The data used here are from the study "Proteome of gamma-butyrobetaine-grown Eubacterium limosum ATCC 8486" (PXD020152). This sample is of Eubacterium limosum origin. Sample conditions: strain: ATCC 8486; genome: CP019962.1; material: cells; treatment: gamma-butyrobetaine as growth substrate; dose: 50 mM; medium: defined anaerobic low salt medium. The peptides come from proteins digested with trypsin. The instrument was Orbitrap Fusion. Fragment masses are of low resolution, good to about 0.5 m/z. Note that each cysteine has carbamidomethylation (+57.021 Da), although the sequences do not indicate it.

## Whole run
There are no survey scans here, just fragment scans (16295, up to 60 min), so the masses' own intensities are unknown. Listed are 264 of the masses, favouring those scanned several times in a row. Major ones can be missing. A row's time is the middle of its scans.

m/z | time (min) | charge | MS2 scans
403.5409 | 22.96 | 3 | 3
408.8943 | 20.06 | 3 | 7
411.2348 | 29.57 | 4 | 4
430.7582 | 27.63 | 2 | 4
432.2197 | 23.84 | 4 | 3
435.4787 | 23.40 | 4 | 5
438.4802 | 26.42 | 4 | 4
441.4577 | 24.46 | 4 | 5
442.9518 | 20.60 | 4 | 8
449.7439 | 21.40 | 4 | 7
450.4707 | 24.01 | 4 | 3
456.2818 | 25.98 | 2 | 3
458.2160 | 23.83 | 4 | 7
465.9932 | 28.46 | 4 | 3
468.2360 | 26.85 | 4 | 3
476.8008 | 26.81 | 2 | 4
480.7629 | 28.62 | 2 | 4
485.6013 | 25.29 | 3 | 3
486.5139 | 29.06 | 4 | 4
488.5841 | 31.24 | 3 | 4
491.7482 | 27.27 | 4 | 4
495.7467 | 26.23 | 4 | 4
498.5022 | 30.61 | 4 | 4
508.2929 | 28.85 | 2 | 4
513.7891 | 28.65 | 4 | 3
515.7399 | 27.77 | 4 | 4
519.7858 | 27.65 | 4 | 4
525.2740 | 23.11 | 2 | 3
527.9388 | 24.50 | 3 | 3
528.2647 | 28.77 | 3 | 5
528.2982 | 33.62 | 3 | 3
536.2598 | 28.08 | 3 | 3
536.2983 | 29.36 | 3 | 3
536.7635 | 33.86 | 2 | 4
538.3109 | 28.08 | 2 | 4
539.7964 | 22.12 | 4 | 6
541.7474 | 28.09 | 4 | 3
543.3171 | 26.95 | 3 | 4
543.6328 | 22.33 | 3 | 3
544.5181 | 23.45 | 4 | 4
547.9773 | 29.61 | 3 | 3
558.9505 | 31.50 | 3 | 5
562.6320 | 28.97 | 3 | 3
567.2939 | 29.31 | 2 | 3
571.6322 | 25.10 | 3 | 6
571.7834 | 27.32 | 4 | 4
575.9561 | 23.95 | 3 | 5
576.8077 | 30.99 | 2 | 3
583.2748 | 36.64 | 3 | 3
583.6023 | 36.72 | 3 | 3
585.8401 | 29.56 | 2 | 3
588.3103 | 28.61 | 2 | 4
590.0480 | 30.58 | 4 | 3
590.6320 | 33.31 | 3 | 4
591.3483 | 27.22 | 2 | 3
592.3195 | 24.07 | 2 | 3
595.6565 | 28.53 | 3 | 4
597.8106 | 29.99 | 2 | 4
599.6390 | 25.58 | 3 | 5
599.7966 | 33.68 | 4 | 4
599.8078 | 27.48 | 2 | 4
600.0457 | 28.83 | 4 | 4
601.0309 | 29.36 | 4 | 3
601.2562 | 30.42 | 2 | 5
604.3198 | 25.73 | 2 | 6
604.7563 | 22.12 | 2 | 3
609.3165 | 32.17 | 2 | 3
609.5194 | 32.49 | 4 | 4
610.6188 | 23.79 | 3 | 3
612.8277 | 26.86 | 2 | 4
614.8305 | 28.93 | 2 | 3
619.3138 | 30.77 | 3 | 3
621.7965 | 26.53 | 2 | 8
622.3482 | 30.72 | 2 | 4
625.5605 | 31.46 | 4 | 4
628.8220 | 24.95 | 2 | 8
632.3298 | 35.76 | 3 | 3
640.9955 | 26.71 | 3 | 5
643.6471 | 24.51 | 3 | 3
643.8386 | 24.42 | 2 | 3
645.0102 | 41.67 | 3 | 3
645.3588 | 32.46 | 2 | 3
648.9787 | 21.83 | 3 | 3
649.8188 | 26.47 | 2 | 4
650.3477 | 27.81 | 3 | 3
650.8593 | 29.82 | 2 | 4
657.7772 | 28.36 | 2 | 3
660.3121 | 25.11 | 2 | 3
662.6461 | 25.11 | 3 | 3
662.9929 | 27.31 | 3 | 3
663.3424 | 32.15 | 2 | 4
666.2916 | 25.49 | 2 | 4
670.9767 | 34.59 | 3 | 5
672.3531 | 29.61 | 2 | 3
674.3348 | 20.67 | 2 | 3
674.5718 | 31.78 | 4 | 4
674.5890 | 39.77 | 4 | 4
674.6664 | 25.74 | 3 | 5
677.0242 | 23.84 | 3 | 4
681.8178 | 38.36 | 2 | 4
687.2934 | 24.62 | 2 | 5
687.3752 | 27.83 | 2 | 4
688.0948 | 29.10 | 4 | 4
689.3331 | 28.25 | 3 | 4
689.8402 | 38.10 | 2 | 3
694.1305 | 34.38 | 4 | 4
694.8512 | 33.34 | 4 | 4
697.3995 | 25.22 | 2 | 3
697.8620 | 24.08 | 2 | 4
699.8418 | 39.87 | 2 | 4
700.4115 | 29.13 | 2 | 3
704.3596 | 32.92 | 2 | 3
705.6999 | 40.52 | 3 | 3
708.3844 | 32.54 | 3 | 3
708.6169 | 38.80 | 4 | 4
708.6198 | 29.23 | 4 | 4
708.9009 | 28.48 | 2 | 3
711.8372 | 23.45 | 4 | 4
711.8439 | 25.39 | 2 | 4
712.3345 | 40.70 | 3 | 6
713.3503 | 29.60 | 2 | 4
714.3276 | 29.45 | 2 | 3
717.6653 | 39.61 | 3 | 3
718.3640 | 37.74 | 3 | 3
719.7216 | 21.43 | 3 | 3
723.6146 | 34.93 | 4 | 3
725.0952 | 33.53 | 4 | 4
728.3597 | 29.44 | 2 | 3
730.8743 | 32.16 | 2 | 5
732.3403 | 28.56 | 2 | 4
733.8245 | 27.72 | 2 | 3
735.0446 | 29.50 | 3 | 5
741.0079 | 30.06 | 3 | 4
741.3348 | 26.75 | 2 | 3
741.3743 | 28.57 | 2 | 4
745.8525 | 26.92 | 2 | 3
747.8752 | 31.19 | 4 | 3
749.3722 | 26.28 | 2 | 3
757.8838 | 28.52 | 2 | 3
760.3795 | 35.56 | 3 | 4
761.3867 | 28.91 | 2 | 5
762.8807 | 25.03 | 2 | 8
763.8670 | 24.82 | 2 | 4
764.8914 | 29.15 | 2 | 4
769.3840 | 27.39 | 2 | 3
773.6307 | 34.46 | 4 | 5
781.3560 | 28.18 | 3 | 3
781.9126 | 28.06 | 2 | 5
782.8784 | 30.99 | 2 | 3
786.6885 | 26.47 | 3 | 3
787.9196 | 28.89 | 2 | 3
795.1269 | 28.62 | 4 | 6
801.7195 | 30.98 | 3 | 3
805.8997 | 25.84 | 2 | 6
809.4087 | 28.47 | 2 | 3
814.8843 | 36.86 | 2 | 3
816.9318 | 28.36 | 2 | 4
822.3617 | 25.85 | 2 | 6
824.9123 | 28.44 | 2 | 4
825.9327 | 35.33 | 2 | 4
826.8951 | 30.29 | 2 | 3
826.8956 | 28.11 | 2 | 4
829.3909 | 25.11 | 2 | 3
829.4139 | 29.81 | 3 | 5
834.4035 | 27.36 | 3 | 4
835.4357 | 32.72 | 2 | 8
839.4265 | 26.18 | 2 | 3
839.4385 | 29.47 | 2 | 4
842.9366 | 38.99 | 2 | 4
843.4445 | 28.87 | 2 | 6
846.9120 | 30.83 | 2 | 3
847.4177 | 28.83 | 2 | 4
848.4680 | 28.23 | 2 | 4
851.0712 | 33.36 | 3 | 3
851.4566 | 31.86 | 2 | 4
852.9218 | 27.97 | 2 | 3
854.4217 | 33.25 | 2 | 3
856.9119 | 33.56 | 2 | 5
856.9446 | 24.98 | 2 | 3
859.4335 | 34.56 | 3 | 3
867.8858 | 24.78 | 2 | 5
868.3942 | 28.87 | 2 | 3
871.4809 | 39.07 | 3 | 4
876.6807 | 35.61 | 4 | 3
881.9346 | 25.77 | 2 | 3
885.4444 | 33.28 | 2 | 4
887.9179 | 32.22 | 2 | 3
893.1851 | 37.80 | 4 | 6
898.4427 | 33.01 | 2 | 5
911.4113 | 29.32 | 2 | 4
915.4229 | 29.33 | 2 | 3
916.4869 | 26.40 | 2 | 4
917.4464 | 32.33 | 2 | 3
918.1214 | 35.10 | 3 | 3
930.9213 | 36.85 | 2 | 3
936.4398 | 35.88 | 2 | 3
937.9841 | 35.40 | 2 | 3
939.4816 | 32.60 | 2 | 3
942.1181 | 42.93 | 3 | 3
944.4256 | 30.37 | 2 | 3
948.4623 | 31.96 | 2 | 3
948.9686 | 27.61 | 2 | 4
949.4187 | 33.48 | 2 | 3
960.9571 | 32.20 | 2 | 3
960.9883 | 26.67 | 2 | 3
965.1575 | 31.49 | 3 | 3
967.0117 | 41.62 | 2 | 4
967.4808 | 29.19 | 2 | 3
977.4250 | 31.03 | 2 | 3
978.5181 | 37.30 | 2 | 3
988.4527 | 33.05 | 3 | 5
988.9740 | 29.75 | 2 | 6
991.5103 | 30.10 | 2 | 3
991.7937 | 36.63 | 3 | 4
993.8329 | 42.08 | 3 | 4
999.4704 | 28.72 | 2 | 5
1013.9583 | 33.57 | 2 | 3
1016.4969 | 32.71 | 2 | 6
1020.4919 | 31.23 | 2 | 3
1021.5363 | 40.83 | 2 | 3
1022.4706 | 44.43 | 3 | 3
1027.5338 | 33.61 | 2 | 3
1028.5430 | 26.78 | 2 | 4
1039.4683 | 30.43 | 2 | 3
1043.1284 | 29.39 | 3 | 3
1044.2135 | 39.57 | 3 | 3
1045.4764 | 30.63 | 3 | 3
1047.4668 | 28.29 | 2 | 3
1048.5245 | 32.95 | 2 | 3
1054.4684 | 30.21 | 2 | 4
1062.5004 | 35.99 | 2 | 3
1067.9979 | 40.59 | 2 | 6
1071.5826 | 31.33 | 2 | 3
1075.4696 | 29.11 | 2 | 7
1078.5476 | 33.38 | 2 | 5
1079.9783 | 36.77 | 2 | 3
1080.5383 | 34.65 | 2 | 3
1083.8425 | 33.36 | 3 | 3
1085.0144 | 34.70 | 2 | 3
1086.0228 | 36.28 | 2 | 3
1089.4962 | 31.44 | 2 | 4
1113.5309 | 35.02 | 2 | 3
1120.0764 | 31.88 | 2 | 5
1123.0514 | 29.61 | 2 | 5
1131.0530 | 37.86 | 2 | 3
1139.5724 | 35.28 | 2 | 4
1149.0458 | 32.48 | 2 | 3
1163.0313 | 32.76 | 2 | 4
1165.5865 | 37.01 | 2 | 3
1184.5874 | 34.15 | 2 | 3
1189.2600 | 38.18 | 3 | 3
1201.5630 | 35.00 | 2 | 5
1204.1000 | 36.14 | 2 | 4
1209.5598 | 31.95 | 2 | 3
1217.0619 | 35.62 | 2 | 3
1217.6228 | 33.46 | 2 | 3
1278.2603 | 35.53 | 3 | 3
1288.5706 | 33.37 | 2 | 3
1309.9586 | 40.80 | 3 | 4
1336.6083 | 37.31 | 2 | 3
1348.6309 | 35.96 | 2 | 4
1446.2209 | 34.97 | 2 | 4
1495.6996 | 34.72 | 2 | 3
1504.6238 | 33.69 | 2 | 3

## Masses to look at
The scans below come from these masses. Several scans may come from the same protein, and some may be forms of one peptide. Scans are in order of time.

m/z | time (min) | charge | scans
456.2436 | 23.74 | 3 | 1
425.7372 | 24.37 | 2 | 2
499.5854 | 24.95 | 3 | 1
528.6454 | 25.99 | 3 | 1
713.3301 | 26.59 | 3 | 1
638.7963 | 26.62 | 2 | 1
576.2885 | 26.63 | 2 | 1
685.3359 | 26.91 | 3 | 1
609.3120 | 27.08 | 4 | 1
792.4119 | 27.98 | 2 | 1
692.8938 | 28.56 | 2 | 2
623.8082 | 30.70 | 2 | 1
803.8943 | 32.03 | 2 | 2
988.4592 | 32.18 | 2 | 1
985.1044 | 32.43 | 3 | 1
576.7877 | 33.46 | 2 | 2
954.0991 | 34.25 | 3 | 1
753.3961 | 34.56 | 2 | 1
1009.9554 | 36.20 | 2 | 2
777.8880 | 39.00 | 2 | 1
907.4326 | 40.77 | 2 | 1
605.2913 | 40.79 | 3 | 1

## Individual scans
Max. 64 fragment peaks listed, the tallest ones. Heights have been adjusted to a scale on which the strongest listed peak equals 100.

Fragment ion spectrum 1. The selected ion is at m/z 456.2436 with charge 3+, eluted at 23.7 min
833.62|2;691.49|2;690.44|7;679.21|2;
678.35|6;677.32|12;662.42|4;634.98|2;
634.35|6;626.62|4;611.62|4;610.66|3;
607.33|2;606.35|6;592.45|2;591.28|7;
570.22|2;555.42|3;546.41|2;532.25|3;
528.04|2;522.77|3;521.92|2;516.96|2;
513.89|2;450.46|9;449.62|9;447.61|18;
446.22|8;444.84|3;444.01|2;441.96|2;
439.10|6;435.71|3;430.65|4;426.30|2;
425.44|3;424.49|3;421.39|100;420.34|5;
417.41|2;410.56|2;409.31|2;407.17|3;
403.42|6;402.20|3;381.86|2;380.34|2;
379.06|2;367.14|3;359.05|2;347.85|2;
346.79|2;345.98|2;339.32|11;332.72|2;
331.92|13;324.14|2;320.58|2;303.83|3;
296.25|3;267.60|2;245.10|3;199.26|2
Annotation: y4 = 446.22, y5 = 606.35, y6 = 677.32, y6^2+ = 339.32, y12^2+ = 634.35, b4 = 421.39, b6 = 591.28, b6^2+ = 296.25, b7 = 690.44, b6 isotope = 592.45, y5 isotope = 607.33, y6 isotope = 678.35, b7 isotope = 691.49
Call: VPHSIGVACGIEK
Conf.: confident

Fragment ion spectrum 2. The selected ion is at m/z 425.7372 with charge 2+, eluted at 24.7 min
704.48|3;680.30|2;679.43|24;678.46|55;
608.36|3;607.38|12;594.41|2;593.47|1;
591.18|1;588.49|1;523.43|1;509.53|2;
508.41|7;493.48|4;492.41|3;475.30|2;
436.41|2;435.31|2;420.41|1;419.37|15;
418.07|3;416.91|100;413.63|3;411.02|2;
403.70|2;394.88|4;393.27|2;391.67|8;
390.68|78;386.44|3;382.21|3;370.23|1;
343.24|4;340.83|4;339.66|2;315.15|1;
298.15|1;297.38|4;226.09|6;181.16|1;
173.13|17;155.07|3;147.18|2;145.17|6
Annotation: y1 = 147.18, y3 = 393.27, y4 = 508.41, y5 = 607.38, y6 = 678.46, y7^2+ = 390.68, b2 = 173.13, b4 = 343.24, b7 = 704.48, b2-H2O = 155.07, b3-H2O = 226.09, a2 = 145.17, parent-H2O^2+ = 416.91, y4 isotope = 509.53, y5 isotope = 608.36, y6 isotope = 679.43
Call: ATAVDFVK
Conf.: confident

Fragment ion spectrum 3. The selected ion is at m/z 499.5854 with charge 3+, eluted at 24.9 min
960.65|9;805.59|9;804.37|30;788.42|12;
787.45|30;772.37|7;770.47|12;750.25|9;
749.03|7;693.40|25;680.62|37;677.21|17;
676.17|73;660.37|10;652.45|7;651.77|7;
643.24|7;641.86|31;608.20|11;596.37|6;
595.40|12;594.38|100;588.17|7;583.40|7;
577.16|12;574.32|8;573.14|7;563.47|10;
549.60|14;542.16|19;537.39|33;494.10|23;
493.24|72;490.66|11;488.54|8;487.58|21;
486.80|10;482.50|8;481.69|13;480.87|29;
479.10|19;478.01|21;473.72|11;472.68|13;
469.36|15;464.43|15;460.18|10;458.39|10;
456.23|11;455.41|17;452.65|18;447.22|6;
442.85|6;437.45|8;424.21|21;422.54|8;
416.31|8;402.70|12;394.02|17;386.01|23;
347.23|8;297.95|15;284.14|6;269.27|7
Annotation: y2 = 284.14, y6 = 804.37, y8^2+ = 480.87, y12^2+ = 651.77, y13^2+ = 680.62, b5 = 424.21, b6^2+ = 269.27, b7 = 594.38, b7^2+ = 297.95, b8 = 693.40, b8^2+ = 347.23, y9^2+ or b6 = 537.39, b13^2+ or y5 = 676.17, b7 isotope = 595.40
Call: HGGTAIGVQNFMHK
Conf.: confident

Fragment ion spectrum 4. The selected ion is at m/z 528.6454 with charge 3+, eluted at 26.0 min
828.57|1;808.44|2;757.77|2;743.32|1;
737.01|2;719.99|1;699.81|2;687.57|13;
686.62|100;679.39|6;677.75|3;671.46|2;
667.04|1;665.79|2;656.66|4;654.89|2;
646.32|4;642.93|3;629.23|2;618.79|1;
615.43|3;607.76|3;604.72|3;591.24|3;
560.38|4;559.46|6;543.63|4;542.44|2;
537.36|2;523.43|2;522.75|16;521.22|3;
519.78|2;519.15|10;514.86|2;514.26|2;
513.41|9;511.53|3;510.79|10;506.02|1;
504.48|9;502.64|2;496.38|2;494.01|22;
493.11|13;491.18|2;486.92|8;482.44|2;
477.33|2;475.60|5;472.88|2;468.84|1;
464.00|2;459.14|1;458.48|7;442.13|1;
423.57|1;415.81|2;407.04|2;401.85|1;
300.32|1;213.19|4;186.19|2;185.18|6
Annotation: y5 = 559.46, y8^2+ = 458.48, y9^2+ = 486.92, y12^2+ = 642.93, y13^2+ = 686.62, b2 = 213.19, b10^2+ = 513.41, b10-H2O^2+ = 504.48, a2 = 185.18, parent-H2O^3+ = 522.75
Call: VISAQLGLSRPTVSR
Conf.: confident

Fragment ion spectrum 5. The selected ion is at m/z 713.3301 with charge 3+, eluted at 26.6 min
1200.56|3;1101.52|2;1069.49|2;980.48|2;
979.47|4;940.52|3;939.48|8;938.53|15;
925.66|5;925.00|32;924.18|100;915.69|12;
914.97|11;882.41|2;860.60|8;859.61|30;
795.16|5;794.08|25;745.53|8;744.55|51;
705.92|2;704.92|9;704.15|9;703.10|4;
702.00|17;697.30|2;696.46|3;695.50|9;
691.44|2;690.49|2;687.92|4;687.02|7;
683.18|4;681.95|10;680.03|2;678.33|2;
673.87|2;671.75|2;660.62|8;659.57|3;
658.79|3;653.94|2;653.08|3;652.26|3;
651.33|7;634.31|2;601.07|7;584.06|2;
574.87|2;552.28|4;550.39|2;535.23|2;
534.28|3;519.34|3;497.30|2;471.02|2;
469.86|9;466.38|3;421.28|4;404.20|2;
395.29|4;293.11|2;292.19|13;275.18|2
Annotation: y9^2+ = 519.34, y12^2+ = 687.02, y13^2+ = 744.55, y14^2+ = 794.08, y15^2+ = 859.61, y16^2+ = 924.18, b2 = 292.19, b4 = 552.28, b5 = 651.33, b9 = 1101.52, y16-H2O^2+ = 914.97, b3-NH3 = 404.20, b4-H2O = 534.28, b5-NH3 = 634.31, y8^2+ or b8^2+ = 469.86, y8 or b8 = 938.53, b5 isotope = 652.26
Call: YQEMVN[Deamidated]GDYVPSHEVIEK
Conf.: fairly confident

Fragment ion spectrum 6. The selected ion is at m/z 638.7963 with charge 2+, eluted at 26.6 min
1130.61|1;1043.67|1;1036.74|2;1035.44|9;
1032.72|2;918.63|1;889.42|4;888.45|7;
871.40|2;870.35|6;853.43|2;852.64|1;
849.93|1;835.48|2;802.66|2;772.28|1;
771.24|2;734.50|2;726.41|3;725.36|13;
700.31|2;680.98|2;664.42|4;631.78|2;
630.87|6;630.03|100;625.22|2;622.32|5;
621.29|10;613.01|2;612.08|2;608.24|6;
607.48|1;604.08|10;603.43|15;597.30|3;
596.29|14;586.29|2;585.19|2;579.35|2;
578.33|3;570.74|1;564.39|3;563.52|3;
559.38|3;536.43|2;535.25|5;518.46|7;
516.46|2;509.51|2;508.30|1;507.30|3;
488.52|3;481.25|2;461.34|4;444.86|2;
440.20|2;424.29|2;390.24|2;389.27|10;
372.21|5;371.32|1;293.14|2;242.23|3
Annotation: y3 = 424.29, y4 = 481.25, y5 = 596.29, y6 = 725.36, y7 = 888.45, y7^2+ = 444.86, y8 = 1035.44, y8^2+ = 518.46, b2 = 242.23, b3 = 389.27, b7 = 853.43, y5-H2O = 578.33, y7-H2O = 870.35, b3-NH3 = 372.21, b4-NH3 = 535.25, b5-NH3 = 664.42, b7-H2O = 835.48, parent-H2O^2+ = 630.03, b3 isotope = 390.24, b4-NH3 isotope = 536.43, y5 isotope = 597.30, y6 isotope = 726.41, y7 isotope = 889.42
Call: QLFYEN[Deamidated]GYNK
Conf.: fairly confident

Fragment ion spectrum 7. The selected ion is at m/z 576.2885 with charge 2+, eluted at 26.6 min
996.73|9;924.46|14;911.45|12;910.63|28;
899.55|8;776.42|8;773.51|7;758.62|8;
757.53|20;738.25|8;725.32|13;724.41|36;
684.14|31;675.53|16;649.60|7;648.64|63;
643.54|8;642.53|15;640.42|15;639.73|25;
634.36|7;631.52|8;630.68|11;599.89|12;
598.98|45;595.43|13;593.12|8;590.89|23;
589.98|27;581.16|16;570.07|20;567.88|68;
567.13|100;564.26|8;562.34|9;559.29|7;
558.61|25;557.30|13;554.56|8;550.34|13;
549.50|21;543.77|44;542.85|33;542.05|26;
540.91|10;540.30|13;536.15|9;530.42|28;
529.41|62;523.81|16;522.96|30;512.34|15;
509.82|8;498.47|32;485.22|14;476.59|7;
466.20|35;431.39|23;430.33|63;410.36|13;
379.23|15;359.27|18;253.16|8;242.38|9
Annotation: y3 = 379.23, y4 = 466.20, y5 = 595.43, y6 = 724.41, y8 = 924.46, y9^2+ = 498.47, b6 = 557.30, b8 = 773.51, b5-H2O or y7-H2O^2+ = 410.36, parent-H2O^2+ = 567.13, y6 isotope = 725.32
Call: GVASLEESGFR
Conf.: confident

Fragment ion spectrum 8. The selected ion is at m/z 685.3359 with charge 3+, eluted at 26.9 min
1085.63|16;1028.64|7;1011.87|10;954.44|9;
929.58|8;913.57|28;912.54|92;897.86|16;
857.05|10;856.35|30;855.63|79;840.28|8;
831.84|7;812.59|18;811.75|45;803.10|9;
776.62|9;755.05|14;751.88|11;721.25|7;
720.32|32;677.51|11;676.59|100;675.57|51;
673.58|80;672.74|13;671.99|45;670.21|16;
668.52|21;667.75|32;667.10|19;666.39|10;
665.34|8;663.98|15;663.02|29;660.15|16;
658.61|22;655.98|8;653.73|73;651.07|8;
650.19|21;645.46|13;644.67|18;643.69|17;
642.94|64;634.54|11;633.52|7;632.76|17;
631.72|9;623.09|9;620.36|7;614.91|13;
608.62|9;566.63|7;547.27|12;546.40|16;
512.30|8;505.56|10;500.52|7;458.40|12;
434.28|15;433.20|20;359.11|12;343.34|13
Annotation: y4 = 433.20, y6 = 675.57, b4 = 458.40, b13^2+ = 755.05, b14^2+ = 811.75, b15^2+ = 840.28, b16^2+ = 897.86, b17^2+ = 954.44, y3-NH3 = 359.11, y5 or y10^2+ = 546.40
Call: LTDKLDNYESTVELGDNK
Conf.: fairly confident

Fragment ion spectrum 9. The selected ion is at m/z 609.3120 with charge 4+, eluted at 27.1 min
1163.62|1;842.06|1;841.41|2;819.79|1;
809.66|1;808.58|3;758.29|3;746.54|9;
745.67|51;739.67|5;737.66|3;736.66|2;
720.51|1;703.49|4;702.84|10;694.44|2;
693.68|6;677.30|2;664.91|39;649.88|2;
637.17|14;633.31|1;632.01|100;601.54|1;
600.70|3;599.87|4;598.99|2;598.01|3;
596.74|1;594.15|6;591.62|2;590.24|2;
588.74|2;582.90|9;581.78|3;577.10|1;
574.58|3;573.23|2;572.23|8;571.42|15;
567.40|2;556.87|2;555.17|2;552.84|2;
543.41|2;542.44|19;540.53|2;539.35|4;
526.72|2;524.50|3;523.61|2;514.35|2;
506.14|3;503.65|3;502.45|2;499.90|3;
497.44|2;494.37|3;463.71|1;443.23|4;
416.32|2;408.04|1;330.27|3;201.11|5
Annotation: y7^2+ = 416.32, y8^2+ = 494.37, y11^2+ = 637.17, y12^2+ = 693.68, y14^2+ = 808.58, y17^3+ = 632.01, y18^3+ = 664.91, y20^3+ = 745.67, b2 = 201.11, b3 = 330.27, b4 = 443.23, b5 = 542.44, b11^2+ = 581.78, y10^2+ or a6 = 571.42, b5 isotope = 543.41
Call: AEELVGGYTEIMPGRPTIAHHR
Conf.: tentative
Alternative assignments: AEELVGGYTELMPGRPTIAHHR, tentative
The I/L forms fit the peaks equally well.

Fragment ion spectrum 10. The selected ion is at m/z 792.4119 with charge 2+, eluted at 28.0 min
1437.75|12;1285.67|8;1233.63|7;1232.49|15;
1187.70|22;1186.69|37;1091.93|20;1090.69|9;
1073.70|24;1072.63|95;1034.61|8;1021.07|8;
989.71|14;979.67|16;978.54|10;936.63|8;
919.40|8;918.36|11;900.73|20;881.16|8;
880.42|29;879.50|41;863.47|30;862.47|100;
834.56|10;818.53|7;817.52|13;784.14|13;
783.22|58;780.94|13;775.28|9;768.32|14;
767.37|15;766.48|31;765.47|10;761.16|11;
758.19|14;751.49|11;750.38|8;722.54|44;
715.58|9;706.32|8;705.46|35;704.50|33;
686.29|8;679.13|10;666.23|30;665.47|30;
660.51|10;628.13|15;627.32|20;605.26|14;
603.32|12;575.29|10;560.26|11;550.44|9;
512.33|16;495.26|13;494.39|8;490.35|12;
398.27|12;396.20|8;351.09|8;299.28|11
Annotation: y5 = 605.26, y6 = 765.47, y7 = 862.47, y9 = 1072.63, y10 = 1186.69, y11 = 1285.67, y12^2+ = 679.13, b4 = 299.28, b5 = 398.27, b6 = 512.33, b8 = 722.54, b10 = 979.67, b14 = 1437.75, b6-H2O = 494.39, b6-NH3 = 495.26, b8-H2O = 704.50, b8-NH3 = 705.46, parent-H2O^2+ = 783.22, b8-NH3 isotope = 706.32, y7 isotope = 863.47, y9 isotope = 1073.70, y10 isotope = 1187.70
Call: GGIAVNPIPCTEEVK
Conf.: confident

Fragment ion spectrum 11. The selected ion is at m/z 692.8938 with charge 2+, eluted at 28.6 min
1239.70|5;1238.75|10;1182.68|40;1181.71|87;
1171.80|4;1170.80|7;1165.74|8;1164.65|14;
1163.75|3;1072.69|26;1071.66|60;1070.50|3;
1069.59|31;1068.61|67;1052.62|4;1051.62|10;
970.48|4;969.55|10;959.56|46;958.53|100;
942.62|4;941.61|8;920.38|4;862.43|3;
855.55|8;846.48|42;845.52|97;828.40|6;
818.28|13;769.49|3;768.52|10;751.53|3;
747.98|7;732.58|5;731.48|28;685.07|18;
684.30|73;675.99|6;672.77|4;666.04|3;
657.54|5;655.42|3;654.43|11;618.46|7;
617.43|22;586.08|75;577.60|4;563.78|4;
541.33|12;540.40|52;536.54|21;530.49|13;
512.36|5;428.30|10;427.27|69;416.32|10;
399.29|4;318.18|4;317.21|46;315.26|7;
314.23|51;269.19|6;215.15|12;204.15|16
Annotation: no ion series assigned
Call: unknown

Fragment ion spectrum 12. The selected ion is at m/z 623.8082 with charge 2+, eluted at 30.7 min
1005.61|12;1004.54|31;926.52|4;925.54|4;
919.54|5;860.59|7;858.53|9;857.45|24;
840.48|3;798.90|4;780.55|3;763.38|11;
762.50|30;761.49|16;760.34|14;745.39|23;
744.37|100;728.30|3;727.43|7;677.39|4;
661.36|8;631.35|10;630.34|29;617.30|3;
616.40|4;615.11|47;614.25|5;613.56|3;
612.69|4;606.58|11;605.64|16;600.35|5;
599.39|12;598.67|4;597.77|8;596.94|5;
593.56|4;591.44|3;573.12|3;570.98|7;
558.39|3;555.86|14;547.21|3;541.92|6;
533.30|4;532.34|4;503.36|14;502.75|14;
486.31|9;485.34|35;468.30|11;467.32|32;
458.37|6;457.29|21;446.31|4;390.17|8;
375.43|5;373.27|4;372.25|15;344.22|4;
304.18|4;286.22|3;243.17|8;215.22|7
Annotation: y2 = 304.18, y3 = 467.32, y4 = 630.34, y5 = 744.37, y6 = 857.45, y7 = 1004.54, y7^2+ = 502.75, b2 = 243.17, b3 = 390.17, b4 = 503.36, b6 = 780.55, y2-H2O = 286.22, y5-NH3 = 727.43, y6-NH3 = 840.48, b3-H2O = 372.25, b4-H2O = 485.34, b5-H2O = 599.39, b6-H2O = 762.50, b7-H2O = 925.54, b7-NH3 = 926.52, a2 = 215.22, parent-H2O^2+ = 615.11, b3-H2O isotope = 373.27, y3 isotope = 468.30, b4-H2O isotope = 486.31, y4 isotope = 631.35, y5-NH3 isotope = 728.30, y5 isotope = 745.39, y6 isotope = 858.53, y7 isotope = 1005.61
Call: ELFINYYER
Conf.: confident

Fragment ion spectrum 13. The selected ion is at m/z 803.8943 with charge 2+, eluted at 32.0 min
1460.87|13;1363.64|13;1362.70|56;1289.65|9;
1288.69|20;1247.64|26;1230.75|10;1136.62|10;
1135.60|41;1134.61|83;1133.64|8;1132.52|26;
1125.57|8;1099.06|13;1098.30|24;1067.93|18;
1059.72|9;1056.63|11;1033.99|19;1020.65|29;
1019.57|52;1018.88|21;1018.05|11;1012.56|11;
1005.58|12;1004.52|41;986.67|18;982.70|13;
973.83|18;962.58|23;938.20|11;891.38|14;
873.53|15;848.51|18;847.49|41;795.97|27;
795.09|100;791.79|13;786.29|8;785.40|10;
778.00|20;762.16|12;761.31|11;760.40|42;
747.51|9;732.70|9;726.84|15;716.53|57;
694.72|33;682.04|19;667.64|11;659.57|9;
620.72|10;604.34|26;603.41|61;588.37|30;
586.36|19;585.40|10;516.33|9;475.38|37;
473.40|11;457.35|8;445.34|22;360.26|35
Annotation: y4 = 475.38, y5 = 603.41, y6 = 716.53, y7 = 847.49, y8 = 962.58, y9 = 1019.57, y10 = 1134.61, y11 = 1247.64, y12 = 1362.70, y12^2+ = 682.04, y13^2+ = 747.51, b3 = 360.26, b4 = 473.40, b5 = 588.37, b7 = 760.40, b8 = 891.38, b9 = 1004.52, b10 = 1132.52, b13 = 1460.87, y4-H2O = 457.35, y5-H2O = 585.40, y5-NH3 = 586.36, a4 = 445.34, parent-H2O^2+ = 795.09, y5 isotope = 604.34, b7 isotope = 761.31, y7 isotope = 848.51, b9 isotope = 1005.58, y9 isotope = 1020.65, b10 isotope = 1133.64, y10 isotope = 1135.60, y12 isotope = 1363.64
Call: LMDLDGDMIQNTIK
Conf.: confident

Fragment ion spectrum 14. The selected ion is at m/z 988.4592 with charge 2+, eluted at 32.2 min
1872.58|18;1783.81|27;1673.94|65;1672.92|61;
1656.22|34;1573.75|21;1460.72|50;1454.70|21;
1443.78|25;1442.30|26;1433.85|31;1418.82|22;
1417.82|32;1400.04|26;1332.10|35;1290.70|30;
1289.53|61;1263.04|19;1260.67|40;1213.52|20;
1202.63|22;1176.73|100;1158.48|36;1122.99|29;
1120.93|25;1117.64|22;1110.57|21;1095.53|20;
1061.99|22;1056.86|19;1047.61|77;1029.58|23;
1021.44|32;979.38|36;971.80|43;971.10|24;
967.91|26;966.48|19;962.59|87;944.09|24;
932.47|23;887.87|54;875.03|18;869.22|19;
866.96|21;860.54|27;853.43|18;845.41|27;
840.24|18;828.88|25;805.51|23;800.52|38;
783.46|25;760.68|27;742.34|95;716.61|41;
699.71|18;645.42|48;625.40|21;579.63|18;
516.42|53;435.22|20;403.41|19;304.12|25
Annotation: y3 = 403.41, y4 = 516.42, y5 = 645.42, y6 = 716.61, y7 = 845.41, y8 = 932.47, y9 = 1047.61, y10 = 1176.73, y12 = 1417.82, y15^2+ = 887.87, b7 = 800.52, b11 = 1260.67, b13 = 1460.72, b14 = 1573.75, b15 = 1672.92, y9-H2O = 1029.58, b7-NH3 = 783.46, b13-NH3 = 1443.78, parent-H2O^2+ = 979.38, y12 isotope = 1418.82, b15 isotope = 1673.94
Call: DSLNEQLEDSEAELVER
Conf.: confident

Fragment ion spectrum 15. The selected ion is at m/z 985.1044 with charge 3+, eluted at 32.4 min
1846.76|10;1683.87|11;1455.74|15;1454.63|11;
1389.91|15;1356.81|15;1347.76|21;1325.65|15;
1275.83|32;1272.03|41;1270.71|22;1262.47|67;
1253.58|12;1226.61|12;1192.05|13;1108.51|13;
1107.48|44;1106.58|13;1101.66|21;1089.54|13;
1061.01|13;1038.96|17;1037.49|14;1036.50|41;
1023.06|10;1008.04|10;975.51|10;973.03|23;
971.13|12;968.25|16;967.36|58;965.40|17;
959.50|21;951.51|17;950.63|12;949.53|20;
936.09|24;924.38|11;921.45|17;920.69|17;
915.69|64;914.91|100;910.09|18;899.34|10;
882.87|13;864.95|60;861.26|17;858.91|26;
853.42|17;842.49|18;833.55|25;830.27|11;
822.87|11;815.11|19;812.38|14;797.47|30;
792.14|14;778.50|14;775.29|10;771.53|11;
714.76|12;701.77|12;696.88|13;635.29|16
Annotation: y8 = 921.45, y9 = 1036.50, y10 = 1107.48, y11 = 1270.71, y13^2+ = 714.76, y15^2+ = 815.11, y20^2+ = 1101.66, b8 = 853.42, b11 = 1226.61, b12 = 1325.65, b13 = 1454.63, b15^2+ = 792.14, b16 = 1683.87, b16^2+ = 842.49, b17 = 1846.76, b17^2+ = 924.38, b18^2+ = 959.50, y11-NH3 = 1253.58, b16-H2O^2+ = 833.55, b17-H2O^2+ = 914.91, b19-H2O^2+ = 1008.04, y9 isotope = 1037.49, y10 isotope = 1108.51
Call: ELGLPEITDEEVEAGTYAN[Deamidated]GSQDM[Oxidation]PDR
Conf.: leaning
Alternative assignments: ELGLPEITDEEVEAGTYANGSQ[Deamidated]DM[Oxidation]PDR, doubtful
The site of the modification is ambiguous.

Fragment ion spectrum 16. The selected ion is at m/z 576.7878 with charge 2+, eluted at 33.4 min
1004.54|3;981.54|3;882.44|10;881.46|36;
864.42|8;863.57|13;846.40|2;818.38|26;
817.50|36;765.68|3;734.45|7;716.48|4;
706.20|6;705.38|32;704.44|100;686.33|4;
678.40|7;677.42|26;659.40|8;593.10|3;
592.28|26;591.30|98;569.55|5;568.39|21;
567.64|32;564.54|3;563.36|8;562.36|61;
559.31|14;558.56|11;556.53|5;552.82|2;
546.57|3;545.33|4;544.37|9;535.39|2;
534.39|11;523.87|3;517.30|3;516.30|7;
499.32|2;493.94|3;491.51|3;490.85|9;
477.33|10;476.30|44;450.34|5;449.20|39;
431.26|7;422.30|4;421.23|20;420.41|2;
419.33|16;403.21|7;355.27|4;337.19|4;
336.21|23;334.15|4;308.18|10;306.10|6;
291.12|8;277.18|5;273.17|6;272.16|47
Annotation: no ion series assigned
Call: unassigned

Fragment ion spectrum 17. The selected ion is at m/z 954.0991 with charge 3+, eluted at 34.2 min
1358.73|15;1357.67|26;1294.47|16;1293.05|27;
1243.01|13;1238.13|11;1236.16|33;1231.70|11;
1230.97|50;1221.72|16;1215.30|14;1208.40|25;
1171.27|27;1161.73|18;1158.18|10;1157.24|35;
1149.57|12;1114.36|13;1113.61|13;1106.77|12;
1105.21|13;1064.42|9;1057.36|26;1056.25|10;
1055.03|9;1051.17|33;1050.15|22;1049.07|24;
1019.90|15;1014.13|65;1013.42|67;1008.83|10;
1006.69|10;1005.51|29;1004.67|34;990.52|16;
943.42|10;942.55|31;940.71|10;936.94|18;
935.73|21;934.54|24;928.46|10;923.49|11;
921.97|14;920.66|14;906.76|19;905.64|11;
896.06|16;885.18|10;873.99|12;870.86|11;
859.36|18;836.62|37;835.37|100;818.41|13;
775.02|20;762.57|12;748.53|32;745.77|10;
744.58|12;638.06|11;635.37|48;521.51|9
Annotation: y5 = 635.37, y6 = 748.53, y7 = 835.37, y16^2+ = 906.76, y20^2+ = 1106.77, y21^2+ = 1157.24, y22^2+ = 1230.97, b7 = 762.57, b16^2+ = 870.86, b17^2+ = 928.46, b19^2+ = 1013.42, b20^2+ = 1057.36, b21^2+ = 1113.61, b23^2+ = 1236.16, b24^2+ = 1293.05, b25^2+ = 1357.67, y7-NH3 = 818.41, b19-H2O^2+ = 1004.67, y8 or b9 = 934.54
Call: GETIFTIDGDDAKDFDDAVSLNMNEK
Conf.: confident

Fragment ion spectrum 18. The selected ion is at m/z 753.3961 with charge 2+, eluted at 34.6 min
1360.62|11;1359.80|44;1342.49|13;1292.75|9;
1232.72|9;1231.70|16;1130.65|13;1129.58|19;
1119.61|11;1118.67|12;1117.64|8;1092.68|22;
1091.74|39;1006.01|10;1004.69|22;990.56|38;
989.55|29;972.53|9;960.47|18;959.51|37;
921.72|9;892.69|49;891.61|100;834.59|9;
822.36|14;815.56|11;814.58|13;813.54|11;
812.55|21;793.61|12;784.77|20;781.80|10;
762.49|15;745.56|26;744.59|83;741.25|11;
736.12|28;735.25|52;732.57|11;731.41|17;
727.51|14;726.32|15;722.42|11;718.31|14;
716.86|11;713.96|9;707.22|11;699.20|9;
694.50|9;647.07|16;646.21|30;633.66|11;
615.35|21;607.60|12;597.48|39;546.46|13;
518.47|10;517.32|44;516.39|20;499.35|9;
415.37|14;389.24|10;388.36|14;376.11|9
Annotation: y3 = 388.36, y4 = 517.32, y7 = 891.61, y8 = 1004.69, y9 = 1091.74, y9^2+ = 546.46, b4 = 415.37, b6 = 615.35, b7 = 762.49, b9 = 989.55, b10 = 1118.67, b11 = 1231.70, b12 = 1359.80, y4-H2O = 499.35, b6-H2O = 597.48, b9-NH3 = 972.53, y4 isotope = 518.47, y7 isotope = 892.69, y9 isotope = 1092.68, b11 isotope = 1232.72, b12 isotope = 1360.62
Call: DVAESIFNIQ[Deamidated]LQK
Conf.: tentative
Alternative assignments: DVAESIFN[Deamidated]IQLQK, doubtful; DVAESIFNIQLQ[Deamidated]K, doubtful
The site of the modification is ambiguous.

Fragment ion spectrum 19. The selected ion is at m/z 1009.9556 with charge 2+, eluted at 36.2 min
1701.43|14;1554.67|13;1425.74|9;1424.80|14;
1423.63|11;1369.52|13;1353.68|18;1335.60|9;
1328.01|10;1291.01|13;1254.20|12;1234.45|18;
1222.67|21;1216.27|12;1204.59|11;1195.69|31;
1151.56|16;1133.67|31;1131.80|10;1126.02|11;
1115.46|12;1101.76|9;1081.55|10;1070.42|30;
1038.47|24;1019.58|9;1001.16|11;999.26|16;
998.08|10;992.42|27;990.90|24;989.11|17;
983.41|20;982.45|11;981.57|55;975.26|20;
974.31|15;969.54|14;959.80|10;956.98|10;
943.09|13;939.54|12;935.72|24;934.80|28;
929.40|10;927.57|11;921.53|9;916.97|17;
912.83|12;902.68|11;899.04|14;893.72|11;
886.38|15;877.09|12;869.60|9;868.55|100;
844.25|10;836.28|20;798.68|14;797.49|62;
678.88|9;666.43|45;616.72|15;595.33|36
Annotation: y5 = 595.33, y6 = 666.43, y7 = 797.49, y8 = 868.55, y9 = 981.57, y11 = 1195.69, y13 = 1423.63, b8 = 939.54, b9 = 1038.47, b10 = 1151.56, b11 = 1222.67, b12 = 1353.68, b13 = 1424.80, b8-H2O = 921.53, b10-H2O = 1133.67, b11-H2O = 1204.59, b12-H2O = 1335.60, parent-H2O^2+ = 1001.16, y7 isotope = 798.68, y8 isotope = 869.60, y9 isotope = 982.45, b13 isotope = 1425.74
Call: SYTDEDLDVIAMAEFGSR
Conf.: fairly confident

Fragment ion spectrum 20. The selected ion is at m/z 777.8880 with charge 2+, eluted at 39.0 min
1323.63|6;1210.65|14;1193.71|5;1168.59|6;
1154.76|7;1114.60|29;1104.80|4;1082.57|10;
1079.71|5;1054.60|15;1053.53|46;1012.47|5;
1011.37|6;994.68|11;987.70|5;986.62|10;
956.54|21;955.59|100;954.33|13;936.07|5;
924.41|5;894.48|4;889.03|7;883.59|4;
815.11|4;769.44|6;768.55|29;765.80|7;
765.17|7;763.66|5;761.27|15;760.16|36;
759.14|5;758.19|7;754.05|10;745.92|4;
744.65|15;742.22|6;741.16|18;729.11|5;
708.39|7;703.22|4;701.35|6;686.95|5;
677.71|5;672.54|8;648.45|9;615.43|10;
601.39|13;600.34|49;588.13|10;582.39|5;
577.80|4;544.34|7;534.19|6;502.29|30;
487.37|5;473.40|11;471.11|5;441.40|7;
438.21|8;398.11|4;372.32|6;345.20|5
Annotation: y5 = 502.29, y6 = 601.39, y7 = 672.54, y9 = 955.59, b3 = 372.32, b4 = 487.37, b5 = 600.34, b7 = 883.59, b9 = 1053.53, b10 = 1168.59, b5-H2O = 582.39, y9 isotope = 956.54, b9 isotope = 1054.60
Call: EIQ[Deamidated]DIPWAVDPASI
Conf.: fairly confident

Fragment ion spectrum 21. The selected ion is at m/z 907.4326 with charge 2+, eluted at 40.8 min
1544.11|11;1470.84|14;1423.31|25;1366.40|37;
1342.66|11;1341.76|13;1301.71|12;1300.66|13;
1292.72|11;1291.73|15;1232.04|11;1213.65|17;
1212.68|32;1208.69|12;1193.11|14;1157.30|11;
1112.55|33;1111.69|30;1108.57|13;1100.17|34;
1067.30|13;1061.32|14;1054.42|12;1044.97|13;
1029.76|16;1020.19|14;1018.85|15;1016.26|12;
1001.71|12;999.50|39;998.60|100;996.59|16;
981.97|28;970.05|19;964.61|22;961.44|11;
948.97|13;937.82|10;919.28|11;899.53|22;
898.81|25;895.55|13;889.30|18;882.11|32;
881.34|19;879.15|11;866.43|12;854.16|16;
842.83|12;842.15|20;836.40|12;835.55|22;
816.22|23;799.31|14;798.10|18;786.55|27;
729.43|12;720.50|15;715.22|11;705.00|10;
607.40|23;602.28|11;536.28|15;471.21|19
Annotation: y4 = 536.28, y5 = 607.40, y6 = 720.50, y7 = 835.55, y8 = 998.60, y9 = 1111.69, y10 = 1212.68, y11 = 1341.76, y12 = 1470.84, y14^2+ = 842.15, b5 = 602.28, b8-H2O = 961.44, y7 isotope = 836.40, y8 isotope = 999.50, y10 isotope = 1213.65, y11 isotope = 1342.66
Call: MPDEETLYDLAELFK
Conf.: confident

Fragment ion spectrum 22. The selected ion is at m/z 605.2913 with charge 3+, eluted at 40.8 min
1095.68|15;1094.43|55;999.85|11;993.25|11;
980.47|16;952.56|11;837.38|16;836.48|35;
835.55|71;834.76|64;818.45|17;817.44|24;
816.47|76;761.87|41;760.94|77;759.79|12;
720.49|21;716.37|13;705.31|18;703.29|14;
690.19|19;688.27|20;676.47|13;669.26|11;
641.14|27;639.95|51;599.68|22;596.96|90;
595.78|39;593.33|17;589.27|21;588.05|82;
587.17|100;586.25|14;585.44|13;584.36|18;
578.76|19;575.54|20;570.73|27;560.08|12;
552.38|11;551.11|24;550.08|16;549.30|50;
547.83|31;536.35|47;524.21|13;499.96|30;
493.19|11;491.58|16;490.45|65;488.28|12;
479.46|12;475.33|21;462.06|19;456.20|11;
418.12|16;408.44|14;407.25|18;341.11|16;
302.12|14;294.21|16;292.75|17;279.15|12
Same neutral mass as scan 21, in a different charge state and at about the same time. The peaks in common include that scan's y4, y6 and y7.
Annotation: y2 = 294.21, y3 = 407.25, y4 = 536.35, y6 = 720.49, y7 = 835.55, y8^2+ = 499.96, b6 = 703.29, b7 = 816.47, b8^2+ = 490.45, b9 = 1094.43, b9^2+ = 547.83, b11^2+ = 639.95, b13^2+ = 760.94, b14^2+ = 834.76, parent-H2O^3+ = 599.68, b7 isotope = 817.44, y7 isotope = 836.48
Call: MPDEETLYDLAELFK
Conf.: confident

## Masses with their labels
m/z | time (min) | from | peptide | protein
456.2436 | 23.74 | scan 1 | VPHSIGVACGIEK | Transcriptional regulator (A0AAC9QS59)
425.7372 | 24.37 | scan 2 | ATAVDFVK | pduC
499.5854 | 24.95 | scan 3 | HGGTAIGVQNFMHK | protein-tyrosine-phosphatase (A0AAC9QVF9)
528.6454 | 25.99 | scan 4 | VISAQLGLSRPTVSR | Transcriptional regulator (A0AAC9QS59)
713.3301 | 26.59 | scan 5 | YQEMVN[Deamidated]GDYVPSHEVIEK | Ferritin-like domain-containing protein (A0ABT5UR27)
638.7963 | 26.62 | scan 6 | QLFYEN[Deamidated]GYNK | TetR family transcriptional regulator (A0AAC9W346)
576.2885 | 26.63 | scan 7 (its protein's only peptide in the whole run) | GVASLEESGFR | proC (rests on one peptide)
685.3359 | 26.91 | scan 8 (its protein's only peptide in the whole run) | LTDKLDNYESTVELGDNK | Transglutaminase-like domain-containing protein (A0AAC9QX66) (rests on one peptide)
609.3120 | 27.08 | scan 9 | AEELVGGYTEIMPGRPTIAHHR (I or L uncertain) | Ferritin-like domain-containing protein (A0ABT5UR27)
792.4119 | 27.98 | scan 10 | GGIAVNPIPCTEEVK | protein-tyrosine-phosphatase (A0AAC9QVF9)
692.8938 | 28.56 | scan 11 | not assigned | -
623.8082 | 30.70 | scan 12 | ELFINYYER | TetR family transcriptional regulator (A0AAC9W346)
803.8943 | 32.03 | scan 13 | LMDLDGDMIQNTIK | TetR family transcriptional regulator (A0AAC9W346)
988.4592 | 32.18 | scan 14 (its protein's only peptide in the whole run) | DSLNEQLEDSEAELVER | Uncharacterized protein (A0AAC9QU86) (rests on one peptide)
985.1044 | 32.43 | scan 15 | ELGLPEITDEEVEAGTYAN[Deamidated]GSQDM[Oxidation]PDR (site uncertain) | pduC
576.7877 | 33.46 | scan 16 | not assigned | -
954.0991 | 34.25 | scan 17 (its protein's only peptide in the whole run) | GETIFTIDGDDAKDFDDAVSLNMNEK | rnr (rests on one peptide)
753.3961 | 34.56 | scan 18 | DVAESIFNIQ[Deamidated]LQK (site uncertain) | pduC
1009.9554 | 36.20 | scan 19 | SYTDEDLDVIAMAEFGSR | TetR family transcriptional regulator (A0AAC9W346)
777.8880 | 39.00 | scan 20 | EIQ[Deamidated]DIPWAVDPASI | pduC
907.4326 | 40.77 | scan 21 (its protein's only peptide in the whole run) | MPDEETLYDLAELFK | Transcriptional regulator (A0AAC9QRH0) (rests on one peptide)
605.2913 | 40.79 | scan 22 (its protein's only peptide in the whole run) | MPDEETLYDLAELFK | Transcriptional regulator (A0AAC9QRH0) (rests on one peptide)

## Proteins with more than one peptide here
- Scans 1 and 4: 2 peptides of Transcriptional regulator (B2M23_04030, A0AAC9QS59). These scans cover residues 27-41 and 274-286 of its 316 residues.
- Scans 2, 15, 18 and 20: 4 peptides of Propanediol dehydratase (pduC, A0AAC9QSZ4). These scans cover residues 425-451, 467-474, 483-495 and 539-552 of its 552 residues.
- Scans 3 and 10: 2 peptides of protein-tyrosine-phosphatase (B2M23_13385, A0AAC9QVF9). These scans cover residues 113-126 and 238-252 of its 261 residues.
- Scans 5 and 9: 2 peptides of Ferritin-like domain-containing protein (PTZ04_13795, A0ABT5UR27). These scans cover residues 153-174 and 361-378 of its 412 residues.
- Scans 6, 12, 13 and 19: 4 peptides of TetR family transcriptional regulator (B2M23_12545, A0AAC9W346). These scans cover residues 21-30, 139-156, 158-166 and 186-199 of its 217 residues.